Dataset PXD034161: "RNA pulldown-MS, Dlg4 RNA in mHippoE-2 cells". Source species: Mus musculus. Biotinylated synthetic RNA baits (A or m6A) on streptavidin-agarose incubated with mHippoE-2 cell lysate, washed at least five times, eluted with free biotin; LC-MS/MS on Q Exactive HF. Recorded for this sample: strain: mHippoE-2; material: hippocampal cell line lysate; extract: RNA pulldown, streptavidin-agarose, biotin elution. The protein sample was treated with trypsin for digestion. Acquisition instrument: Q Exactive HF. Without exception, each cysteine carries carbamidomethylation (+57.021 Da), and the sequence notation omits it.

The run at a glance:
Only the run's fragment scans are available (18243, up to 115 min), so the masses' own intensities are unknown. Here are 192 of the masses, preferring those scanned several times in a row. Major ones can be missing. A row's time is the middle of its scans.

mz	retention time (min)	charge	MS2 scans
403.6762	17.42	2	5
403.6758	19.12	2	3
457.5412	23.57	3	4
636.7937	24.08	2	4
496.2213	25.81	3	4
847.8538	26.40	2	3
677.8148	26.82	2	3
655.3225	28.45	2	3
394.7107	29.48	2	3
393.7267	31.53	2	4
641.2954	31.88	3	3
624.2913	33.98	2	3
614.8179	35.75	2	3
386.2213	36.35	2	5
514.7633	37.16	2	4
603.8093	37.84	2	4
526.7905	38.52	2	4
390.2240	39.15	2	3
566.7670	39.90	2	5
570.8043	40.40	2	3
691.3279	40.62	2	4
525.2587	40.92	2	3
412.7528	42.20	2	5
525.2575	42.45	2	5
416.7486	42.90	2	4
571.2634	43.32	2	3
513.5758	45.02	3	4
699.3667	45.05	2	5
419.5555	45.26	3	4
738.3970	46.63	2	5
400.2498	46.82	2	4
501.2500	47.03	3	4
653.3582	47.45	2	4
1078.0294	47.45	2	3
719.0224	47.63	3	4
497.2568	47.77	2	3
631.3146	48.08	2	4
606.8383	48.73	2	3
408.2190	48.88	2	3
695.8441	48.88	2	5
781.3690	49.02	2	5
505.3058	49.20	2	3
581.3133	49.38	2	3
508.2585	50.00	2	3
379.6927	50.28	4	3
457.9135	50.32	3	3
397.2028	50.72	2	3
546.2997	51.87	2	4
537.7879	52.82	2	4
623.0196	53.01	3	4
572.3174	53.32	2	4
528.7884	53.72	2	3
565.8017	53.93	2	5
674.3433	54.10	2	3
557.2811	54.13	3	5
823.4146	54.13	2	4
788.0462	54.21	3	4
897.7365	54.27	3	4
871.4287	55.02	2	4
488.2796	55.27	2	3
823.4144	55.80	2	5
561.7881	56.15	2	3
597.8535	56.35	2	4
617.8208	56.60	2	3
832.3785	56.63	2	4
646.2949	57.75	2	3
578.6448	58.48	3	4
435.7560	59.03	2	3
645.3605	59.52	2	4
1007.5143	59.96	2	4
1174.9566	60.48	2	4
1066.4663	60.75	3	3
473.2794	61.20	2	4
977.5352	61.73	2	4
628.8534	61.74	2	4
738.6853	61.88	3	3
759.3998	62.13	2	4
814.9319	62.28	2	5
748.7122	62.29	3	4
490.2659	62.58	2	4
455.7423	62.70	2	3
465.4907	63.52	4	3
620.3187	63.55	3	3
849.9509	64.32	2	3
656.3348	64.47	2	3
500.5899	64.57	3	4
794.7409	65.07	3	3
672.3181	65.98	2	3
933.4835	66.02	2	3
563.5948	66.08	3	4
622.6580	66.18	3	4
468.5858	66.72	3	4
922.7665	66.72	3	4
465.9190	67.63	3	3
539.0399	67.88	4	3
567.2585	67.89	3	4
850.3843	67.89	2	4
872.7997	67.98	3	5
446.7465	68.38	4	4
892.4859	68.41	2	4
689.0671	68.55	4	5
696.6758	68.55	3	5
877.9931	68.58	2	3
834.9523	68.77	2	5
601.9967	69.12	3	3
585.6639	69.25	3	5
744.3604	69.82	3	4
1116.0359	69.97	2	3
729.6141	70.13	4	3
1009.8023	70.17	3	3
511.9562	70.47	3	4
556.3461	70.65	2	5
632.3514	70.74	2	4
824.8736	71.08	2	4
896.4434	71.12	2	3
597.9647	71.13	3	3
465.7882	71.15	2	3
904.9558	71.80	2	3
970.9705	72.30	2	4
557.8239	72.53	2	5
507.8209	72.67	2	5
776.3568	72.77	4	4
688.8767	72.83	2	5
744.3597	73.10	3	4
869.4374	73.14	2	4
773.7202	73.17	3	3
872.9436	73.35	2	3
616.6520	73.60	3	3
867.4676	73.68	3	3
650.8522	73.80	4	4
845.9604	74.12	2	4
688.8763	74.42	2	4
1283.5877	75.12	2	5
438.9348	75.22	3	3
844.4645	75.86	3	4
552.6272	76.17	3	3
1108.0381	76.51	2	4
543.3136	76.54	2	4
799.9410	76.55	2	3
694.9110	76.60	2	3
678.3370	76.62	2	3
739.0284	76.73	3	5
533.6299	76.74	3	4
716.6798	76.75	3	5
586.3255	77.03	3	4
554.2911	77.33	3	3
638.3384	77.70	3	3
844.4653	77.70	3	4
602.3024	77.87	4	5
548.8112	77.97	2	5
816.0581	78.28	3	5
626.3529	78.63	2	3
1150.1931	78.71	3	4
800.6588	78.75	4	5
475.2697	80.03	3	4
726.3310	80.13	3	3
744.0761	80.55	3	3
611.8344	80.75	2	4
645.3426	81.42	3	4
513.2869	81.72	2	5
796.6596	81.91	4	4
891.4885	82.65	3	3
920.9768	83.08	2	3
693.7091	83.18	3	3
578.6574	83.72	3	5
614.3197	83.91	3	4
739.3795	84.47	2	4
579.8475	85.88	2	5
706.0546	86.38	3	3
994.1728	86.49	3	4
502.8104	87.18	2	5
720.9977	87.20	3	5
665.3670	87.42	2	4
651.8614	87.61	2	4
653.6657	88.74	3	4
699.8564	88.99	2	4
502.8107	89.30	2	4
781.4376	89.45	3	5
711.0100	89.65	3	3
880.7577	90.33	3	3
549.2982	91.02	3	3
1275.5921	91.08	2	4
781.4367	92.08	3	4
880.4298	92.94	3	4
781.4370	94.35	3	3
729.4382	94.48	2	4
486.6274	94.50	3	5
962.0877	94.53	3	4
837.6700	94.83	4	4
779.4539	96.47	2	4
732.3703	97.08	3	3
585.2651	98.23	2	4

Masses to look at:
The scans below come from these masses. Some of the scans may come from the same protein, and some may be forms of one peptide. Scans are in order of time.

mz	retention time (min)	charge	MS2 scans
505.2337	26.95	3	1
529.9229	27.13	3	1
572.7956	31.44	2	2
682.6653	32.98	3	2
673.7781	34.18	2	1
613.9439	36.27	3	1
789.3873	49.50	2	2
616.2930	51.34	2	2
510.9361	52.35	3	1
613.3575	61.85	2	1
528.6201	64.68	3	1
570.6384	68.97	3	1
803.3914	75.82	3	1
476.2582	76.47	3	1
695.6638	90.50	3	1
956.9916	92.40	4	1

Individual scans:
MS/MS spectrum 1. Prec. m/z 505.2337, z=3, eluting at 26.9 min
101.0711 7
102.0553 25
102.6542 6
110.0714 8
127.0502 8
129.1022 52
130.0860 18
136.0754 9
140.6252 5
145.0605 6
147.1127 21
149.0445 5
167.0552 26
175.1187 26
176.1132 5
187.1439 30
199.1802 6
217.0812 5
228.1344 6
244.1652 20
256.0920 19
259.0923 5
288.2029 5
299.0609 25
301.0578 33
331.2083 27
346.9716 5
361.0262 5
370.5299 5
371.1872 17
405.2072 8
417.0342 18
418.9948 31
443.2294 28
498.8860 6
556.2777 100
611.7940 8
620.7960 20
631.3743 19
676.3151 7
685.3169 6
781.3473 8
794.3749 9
Best match: GSEEPEGREPDGVR [90%]
What each peak is:
y1: 175.12
y3: 331.21
y8(2+): 443.23
y10(2+): 556.28
y11(2+): 620.80
y12(2+): 685.32
b2: 145.06
y11-H2O(2+): 611.79
y12-H2O(2+): 676.32
b2-H2O: 127.05
b3-H2O: 256.09
Imm-E: 102.06

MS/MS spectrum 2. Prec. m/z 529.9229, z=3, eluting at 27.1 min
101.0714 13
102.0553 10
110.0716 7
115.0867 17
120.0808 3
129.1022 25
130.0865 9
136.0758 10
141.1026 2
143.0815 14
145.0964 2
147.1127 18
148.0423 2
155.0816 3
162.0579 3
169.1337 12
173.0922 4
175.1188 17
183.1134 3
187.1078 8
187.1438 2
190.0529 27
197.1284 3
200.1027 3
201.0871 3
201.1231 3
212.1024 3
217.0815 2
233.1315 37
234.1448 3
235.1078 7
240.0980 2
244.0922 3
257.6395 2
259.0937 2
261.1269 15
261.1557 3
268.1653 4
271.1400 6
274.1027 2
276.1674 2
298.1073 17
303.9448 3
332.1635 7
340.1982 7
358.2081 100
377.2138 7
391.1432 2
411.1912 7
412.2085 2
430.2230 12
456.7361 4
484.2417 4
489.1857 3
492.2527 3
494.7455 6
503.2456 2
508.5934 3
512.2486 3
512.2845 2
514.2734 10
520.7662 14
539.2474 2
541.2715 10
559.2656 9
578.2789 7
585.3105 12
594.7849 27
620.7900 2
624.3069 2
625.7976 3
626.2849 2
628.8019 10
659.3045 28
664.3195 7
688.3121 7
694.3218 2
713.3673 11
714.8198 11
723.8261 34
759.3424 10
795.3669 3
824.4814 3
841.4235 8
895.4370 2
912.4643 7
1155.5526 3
Best match: M[+15.9949]LATDGAAQQAHTTR [99%]
What each peak is:
y1: 175.12
y2: 276.17
y3: 377.21
y4: 514.27
y4(2+): 257.64
y5: 585.31
y6: 713.37
y7: 841.42
y8: 912.46
y8(2+): 456.74
y9(2+): 492.25
y10(2+): 520.77
y11: 1155.55
y11(2+): 578.28
y12(2+): 628.80
y13(2+): 664.32
b2: 261.13
b3: 332.16
y7-H2O(2+): 412.21
y8-NH3: 895.44
y10-NH3(2+): 512.25
b2-CH4SO: 197.13
b3-CH4SO: 268.17
b5-CH4SO: 484.24
a2: 233.13
parent-CH4SO(3+): 508.59
GAA internal: 200.10
DGA internal: 244.09
AAQ internal: 271.14
TDG internal: 274.10
Imm-Q: 101.07
Imm-H: 110.07

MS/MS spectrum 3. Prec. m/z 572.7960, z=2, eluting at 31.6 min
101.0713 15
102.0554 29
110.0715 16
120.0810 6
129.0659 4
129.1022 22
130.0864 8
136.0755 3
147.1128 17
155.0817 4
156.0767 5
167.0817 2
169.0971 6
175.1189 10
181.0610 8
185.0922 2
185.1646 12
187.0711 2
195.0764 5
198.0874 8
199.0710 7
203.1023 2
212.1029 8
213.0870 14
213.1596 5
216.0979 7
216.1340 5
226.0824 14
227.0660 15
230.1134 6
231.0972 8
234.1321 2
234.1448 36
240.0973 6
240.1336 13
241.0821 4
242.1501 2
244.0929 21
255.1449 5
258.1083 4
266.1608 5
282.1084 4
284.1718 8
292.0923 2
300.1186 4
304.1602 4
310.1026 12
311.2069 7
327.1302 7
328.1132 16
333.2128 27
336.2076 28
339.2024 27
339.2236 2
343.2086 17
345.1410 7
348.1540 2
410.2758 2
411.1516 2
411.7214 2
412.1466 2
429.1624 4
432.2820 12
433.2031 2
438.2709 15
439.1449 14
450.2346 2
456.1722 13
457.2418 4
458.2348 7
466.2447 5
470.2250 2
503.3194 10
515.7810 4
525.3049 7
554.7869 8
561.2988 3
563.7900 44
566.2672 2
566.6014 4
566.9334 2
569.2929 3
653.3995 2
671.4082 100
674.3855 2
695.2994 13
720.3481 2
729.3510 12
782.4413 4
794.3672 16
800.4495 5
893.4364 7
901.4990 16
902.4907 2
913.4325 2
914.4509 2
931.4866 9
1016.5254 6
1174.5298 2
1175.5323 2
Best match: QDTEPAAVVSK [99%]
What each peak is:
y1: 147.11
y2: 234.14
y3: 333.21
y4: 432.28
y5: 503.32
y7: 671.41
y7(2+): 336.21
y8: 800.45
y9: 901.50
y10: 1016.53
b2: 244.09
b3: 345.14
y1-H2O: 129.10
y1-NH3: 130.09
y2-H2O: 216.13
y7-H2O: 653.40
y8-H2O: 782.44
b2-H2O: 226.08
b2-NH3: 227.07
b3-H2O: 327.13
b3-NH3: 328.11
b4-H2O: 456.17
b7-H2O: 695.30
b8-H2O: 794.37
b9-H2O: 893.44
a1: 101.07
a2: 216.10
parent-H2O(2+): 563.79
PA internal: 169.10
TE-CO internal: 203.10
TE-H2O internal: 213.09
TE internal: 231.10
PAA internal: 240.13
AAV internal: 242.15
PAAV internal: 339.20
PAAVV internal: 438.27
PAAVVS internal: 525.30
Imm-E: 102.06

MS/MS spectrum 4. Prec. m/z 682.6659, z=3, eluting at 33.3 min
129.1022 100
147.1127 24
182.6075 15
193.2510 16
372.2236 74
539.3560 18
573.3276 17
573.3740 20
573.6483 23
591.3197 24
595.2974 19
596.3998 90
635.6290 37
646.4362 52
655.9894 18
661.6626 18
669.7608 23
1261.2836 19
Best match: no reliable match

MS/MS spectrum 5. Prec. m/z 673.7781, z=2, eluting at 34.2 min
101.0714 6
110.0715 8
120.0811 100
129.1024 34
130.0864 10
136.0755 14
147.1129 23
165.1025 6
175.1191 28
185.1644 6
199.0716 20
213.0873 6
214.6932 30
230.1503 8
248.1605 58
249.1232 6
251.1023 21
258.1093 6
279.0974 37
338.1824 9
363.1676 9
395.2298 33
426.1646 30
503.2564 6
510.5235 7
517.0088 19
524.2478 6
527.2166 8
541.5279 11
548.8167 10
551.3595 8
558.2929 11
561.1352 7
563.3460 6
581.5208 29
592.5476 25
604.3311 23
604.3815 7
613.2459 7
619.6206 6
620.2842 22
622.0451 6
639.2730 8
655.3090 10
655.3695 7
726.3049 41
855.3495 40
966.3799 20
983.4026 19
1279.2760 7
Best match: ESFQESDDAYR [99%]
What each peak is:
y1: 175.12
y2: 338.18
y4: 524.25
y5: 639.27
y6: 726.30
y7: 855.35
y8: 983.40
y8-NH3: 966.38
b2-H2O: 199.07
SFQ internal: 363.17
Imm-Q: 101.07
Imm-F: 120.08
Imm-Y: 136.08

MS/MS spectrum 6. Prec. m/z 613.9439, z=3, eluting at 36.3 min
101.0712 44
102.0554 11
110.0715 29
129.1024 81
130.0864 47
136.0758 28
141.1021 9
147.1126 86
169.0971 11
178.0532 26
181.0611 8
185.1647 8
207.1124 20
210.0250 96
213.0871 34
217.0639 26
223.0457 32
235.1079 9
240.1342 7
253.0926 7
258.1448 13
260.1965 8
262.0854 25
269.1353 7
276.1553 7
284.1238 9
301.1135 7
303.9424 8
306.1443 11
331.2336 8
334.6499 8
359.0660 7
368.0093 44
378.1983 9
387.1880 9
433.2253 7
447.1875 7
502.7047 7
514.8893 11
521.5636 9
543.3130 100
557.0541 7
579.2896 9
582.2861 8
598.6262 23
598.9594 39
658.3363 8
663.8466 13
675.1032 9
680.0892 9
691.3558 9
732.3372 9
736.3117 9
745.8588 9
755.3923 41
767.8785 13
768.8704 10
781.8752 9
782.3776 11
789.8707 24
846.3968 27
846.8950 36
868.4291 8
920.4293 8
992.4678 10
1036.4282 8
Best match: M[+15.9949]NGALDHSDQPDPDAIK [99%]
What each peak is:
y1: 147.11
y2: 260.20
y3: 331.23
y5: 543.31
y6: 658.34
y7: 755.39
y7(2+): 378.20
y15(2+): 789.87
y16(2+): 846.90
b2: 262.09
y1-H2O: 129.10
y1-NH3: 130.09
y8-H2O(2+): 433.23
PDA internal: 284.12
Imm-Q: 101.07
Imm-H: 110.07

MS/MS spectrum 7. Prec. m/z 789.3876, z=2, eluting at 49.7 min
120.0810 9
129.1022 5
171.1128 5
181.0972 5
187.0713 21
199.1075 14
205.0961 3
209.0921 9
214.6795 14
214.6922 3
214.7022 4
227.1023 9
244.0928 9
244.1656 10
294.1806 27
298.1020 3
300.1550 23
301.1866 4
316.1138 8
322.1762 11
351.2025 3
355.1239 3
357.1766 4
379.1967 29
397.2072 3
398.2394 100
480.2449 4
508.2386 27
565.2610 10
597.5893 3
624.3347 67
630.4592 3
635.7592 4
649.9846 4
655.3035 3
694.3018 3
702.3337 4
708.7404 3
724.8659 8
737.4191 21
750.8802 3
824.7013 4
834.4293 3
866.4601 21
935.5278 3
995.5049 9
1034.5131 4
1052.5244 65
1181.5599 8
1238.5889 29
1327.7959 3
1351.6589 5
Best match: EPLGEGEELPEPGPK [99%]
What each peak is:
y2: 244.17
y3: 301.19
y4: 398.24
y6: 624.33
y7: 737.42
y8: 866.46
y9: 995.50
y10: 1052.52
y11: 1181.56
y12: 1238.59
y14(2+): 724.87
b2: 227.10
b4: 397.21
y1-H2O: 129.10
y10-H2O: 1034.51
b2-H2O: 209.09
b3-H2O: 322.18
b4-H2O: 379.20
b5-H2O: 508.24
b6-H2O: 565.26
b7-H2O: 694.30
a2: 199.11
LG internal: 171.11
GE internal: 187.07
GEG internal: 244.09
EGE-H2O internal: 298.10
LGE internal: 300.16
EGE internal: 316.11
LGEG internal: 357.18

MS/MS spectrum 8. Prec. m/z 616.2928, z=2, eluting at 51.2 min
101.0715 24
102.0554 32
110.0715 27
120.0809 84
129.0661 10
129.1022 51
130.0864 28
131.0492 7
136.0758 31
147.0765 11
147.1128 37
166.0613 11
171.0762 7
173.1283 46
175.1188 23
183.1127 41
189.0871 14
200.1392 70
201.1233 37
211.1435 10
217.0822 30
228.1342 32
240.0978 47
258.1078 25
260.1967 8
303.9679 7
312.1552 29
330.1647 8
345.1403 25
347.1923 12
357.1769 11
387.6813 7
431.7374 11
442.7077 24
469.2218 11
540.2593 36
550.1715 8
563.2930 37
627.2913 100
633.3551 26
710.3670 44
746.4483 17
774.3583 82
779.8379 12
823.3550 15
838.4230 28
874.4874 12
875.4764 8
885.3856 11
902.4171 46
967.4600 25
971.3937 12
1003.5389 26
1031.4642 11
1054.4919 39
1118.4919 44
Best match: ISEQFSAM[+15.9949]FR [99%]
What each peak is:
y1: 175.12
y3: 469.22
y4: 540.26
y5: 627.29
y6: 774.36
y6(2+): 387.68
y7: 902.42
y8: 1031.46
y9: 1118.49
b2: 201.12
b3: 330.16
y5-CH4SO: 563.29
y7-CH4SO: 838.42
y7-NH3: 885.39
y7-H2O(2+): 442.71
y8-CH4SO: 967.46
y9-CH4SO: 1054.49
b2-H2O: 183.11
b3-H2O: 312.16
a2: 173.13
SE-CO internal: 189.09
SE internal: 217.08
EQ-H2O internal: 240.10
EQ internal: 258.11
SEQ internal: 345.14
Imm-Q: 101.07
Imm-E: 102.06
Imm-F: 120.08

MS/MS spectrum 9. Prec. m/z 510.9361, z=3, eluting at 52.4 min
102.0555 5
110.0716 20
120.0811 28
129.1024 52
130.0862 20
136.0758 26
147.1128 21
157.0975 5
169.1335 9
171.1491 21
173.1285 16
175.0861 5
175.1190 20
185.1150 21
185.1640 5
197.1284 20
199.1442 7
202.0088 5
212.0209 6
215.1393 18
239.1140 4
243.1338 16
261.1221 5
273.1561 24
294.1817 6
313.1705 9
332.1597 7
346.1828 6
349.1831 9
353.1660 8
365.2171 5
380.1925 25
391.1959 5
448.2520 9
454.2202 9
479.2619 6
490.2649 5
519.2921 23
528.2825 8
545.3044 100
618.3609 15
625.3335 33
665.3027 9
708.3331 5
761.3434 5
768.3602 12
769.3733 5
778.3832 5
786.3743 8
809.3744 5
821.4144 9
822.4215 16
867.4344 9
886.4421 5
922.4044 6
Best match: KGLYGVSSNPYAFK [99%]
What each peak is:
y1: 147.11
y2: 294.18
y3: 365.22
y4: 528.28
y5: 625.33
y5(2+): 313.17
b5: 519.29
b6: 618.36
y1-H2O: 129.10
y1-NH3: 130.09
PYA internal: 332.16
GLYG internal: 391.20
Imm-F: 120.08
Imm-Y: 136.08

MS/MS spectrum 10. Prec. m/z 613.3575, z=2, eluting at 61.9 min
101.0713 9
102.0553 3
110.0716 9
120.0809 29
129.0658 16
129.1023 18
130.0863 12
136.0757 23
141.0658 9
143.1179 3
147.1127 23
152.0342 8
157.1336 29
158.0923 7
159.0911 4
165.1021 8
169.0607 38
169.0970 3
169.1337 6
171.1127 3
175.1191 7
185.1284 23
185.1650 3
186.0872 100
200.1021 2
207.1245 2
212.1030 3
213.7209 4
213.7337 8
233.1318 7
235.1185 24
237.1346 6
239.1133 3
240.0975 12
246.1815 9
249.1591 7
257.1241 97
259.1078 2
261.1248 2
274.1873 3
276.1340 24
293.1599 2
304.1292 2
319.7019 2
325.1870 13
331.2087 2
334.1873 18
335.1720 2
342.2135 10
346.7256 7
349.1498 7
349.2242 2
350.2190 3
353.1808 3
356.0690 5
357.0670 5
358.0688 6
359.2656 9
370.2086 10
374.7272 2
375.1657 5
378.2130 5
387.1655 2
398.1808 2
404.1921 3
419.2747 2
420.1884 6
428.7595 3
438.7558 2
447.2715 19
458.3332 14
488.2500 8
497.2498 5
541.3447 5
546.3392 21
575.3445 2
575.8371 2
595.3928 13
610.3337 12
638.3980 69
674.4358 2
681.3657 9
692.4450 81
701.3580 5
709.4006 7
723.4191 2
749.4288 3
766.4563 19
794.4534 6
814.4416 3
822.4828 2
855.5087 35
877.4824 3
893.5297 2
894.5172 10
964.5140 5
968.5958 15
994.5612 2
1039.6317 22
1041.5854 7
Best match: AIFQQPPLGVR [99%]
What each peak is:
y1: 175.12
y2: 274.19
y3: 331.21
y5: 541.34
y6: 638.40
y6(2+): 319.70
y7: 766.46
y8: 894.52
y9: 1041.59
b2: 185.13
y1-NH3: 158.09
y7-NH3: 749.43
a2: 157.13
Imm-Q: 101.07
Imm-F: 120.08

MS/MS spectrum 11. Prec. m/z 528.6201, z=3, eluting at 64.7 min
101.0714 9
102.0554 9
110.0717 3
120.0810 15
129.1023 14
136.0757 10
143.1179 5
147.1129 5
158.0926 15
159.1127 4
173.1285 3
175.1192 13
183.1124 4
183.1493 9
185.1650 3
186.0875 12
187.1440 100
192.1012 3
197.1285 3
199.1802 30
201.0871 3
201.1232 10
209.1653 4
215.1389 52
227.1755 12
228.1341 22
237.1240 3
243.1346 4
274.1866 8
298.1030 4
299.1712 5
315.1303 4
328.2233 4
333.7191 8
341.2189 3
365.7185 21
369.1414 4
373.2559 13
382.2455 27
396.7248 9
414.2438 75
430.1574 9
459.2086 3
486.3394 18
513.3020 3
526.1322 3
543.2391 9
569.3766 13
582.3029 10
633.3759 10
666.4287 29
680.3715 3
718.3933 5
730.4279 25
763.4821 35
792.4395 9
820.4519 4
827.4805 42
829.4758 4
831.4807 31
Best match: TLINAEDPPM[+15.9949]IVVR [99%]
What each peak is:
y1: 175.12
y2: 274.19
y3: 373.26
y4: 486.34
y5: 633.38
y6: 730.43
y6(2+): 365.72
y7: 827.48
y7(2+): 414.24
b2: 215.14
b3: 328.22
b5: 513.30
y1-NH3: 158.09
y5-CH4SO: 569.38
y6-CH4SO: 666.43
y6-CH4SO(2+): 333.72
y7-CH4SO: 763.48
y7-CH4SO(2+): 382.25
b2-H2O: 197.13
a2: 187.14
NA internal: 186.09
LI-CO internal: 199.18
AE internal: 201.09
LI internal: 227.18
IN internal: 228.13
INA internal: 299.17
NAE internal: 315.13
LIN internal: 341.22
NAED internal: 430.16
Imm-E: 102.06

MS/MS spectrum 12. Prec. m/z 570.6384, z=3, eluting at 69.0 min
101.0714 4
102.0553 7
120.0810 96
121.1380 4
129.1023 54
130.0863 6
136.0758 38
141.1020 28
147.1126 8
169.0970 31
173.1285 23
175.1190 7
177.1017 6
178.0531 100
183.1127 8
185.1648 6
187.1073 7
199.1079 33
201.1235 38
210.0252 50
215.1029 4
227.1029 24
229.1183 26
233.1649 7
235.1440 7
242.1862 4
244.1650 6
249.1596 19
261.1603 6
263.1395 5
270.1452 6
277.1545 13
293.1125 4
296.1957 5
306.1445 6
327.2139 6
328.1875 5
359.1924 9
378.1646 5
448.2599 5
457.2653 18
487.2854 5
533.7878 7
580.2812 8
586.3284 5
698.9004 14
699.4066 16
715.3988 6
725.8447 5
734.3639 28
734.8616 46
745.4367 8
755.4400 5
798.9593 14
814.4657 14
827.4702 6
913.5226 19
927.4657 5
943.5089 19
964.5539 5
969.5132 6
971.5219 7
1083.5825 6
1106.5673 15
Best match: IDVYLYEVDIKPDK [99%]
What each peak is:
y1: 147.11
y3: 359.19
y4: 487.29
y6: 715.40
y7: 814.47
y8: 943.51
y9: 1106.57
b2: 229.12
b3: 328.19
y1-H2O: 129.10
y1-NH3: 130.09
y4-H2O(2+): 235.14
b5-H2O: 586.33
a2: 201.12
Imm-E: 102.06
Imm-Y: 136.08

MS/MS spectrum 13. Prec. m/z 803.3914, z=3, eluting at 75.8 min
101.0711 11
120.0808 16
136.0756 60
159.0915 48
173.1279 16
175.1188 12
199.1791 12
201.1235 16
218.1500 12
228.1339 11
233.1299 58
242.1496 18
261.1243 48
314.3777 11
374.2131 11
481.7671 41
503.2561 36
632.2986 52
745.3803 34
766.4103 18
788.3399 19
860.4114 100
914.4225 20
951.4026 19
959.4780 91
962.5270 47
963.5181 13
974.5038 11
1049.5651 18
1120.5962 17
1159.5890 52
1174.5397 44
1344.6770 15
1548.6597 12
Best match: LQSTENDYINASLVDIEEAQR [99%]
What each peak is:
y1: 175.12
y3: 374.21
y4: 503.26
y5: 632.30
y6: 745.38
y7: 860.41
y8: 959.48
y10: 1159.59
y12: 1344.68
b2: 242.15
b7: 788.34
b8: 951.40
SL-CO internal: 173.13
SL internal: 201.12
IN internal: 228.13
Imm-Q: 101.07
Imm-Y: 136.08

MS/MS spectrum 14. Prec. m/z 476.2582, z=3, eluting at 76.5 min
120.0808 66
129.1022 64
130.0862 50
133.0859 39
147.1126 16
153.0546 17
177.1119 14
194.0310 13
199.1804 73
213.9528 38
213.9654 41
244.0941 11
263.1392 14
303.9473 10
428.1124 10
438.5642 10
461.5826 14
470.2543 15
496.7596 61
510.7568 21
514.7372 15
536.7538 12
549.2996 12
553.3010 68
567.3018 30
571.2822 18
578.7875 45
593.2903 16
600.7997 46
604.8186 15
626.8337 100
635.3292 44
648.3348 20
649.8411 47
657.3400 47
Best match: no peptide assigned

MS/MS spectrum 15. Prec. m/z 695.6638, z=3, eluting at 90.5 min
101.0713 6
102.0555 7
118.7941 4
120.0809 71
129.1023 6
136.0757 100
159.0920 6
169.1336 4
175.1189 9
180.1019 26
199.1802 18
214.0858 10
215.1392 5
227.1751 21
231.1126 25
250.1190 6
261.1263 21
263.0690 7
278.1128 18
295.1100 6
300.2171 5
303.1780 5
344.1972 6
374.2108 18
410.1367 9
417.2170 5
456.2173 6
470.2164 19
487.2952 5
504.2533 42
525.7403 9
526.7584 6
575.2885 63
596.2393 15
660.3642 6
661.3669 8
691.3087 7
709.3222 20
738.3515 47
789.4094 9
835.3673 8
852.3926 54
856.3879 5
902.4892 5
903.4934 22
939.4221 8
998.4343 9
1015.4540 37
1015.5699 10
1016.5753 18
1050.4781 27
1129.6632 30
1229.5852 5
Best match: FM[+15.9949]DSVIFTLYNYASNQR [99%]
What each peak is:
y1: 175.12
y2: 303.18
y3: 417.22
y4: 504.25
y5: 575.29
y6: 738.35
y7: 852.39
y8: 1015.45
y10: 1229.59
b2: 295.11
b3: 410.14
b5: 596.24
b6: 709.32
b7: 856.39
y7-NH3: 835.37
y8-NH3: 998.43
b2-CH4SO: 231.11
b6-H2O: 691.31
b8-H2O: 939.42
TL internal: 215.14
YN-CO internal: 250.12
M[+15.9949]D internal: 263.07
YN internal: 278.11
Imm-Q: 101.07
Imm-F: 120.08
Imm-Y: 136.08

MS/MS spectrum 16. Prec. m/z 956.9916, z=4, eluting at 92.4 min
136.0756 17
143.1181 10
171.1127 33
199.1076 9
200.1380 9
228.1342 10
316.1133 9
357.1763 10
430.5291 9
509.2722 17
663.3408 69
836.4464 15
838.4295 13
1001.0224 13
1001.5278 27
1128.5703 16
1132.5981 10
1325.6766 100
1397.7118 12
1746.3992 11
Best match: VAADTFTALKNPNAM[+15.9949]LVNLEEGLAPTYQDVLYQAK [60%]; else none of these [40%]
What each peak is:
y4: 509.27
y7: 836.45
y11: 1325.68
y11(2+): 663.34
b2: 171.11
b4: 357.18
b11: 1132.60
b19(2+): 1001.02
y2-H2O: 200.14
b10-NH3: 1001.53
b14-NH3: 1397.71
a2: 143.12
PT internal: 199.11
NL internal: 228.13
EEG internal: 316.11
Imm-Y: 136.08

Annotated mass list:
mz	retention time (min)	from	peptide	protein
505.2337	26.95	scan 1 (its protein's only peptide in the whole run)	GSEEPEGREPDGVR	Znf346 (rests on one peptide)
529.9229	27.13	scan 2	M[+15.9949]LATDGAAQQAHTTR	Kansl2
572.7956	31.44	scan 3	QDTEPAAVVSK	Rnaseh1
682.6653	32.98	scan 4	unknown	-
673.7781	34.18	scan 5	ESFQESDDAYR	Tut7
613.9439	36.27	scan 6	M[+15.9949]NGALDHSDQPDPDAIK	Celf2
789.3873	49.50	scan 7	EPLGEGEELPEPGPK	Rnaseh1
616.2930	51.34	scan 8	ISEQFSAM[+15.9949]FR	Tubb6
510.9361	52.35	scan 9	KGLYGVSSNPYAFK	Tut7
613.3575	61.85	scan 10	AIFQQPPLGVR	Dhx30
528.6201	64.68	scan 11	TLINAEDPPM[+15.9949]IVVR	Iqgap1
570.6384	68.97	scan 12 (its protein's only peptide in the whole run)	IDVYLYEVDIKPDK	Ago3 (rests on one peptide)
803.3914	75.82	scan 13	LQSTENDYINASLVDIEEAQR	Ptpn2
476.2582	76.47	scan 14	unknown	-
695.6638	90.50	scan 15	FM[+15.9949]DSVIFTLYNYASNQR	Iqgap1
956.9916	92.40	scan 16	VAADTFTALKNPNAM[+15.9949]LVNLEEGLAPTYQDVLYQAK (uncertain)	Iqgap1, if the peptide is right

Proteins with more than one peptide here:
- Scans 3 and 7: 2 peptides of Ribonuclease H1 (Rnaseh1, O70338). These scans cover residues 101-115 and 119-129 of its 285 residues.
- Scans 5 and 9: 2 peptides of Terminal uridylyltransferase 7 (Tut7, Q5BLK4). These scans cover residues 67-80 and 131-141 of its 1491 residues.
- Scans 11 and 15: 2 peptides of Ras GTPase-activating-like protein IQGAP1 (Iqgap1, Q9JKF1). These scans cover residues 857-870 and 1001-1017 of its 1657 residues. Scan 16 may belong here too.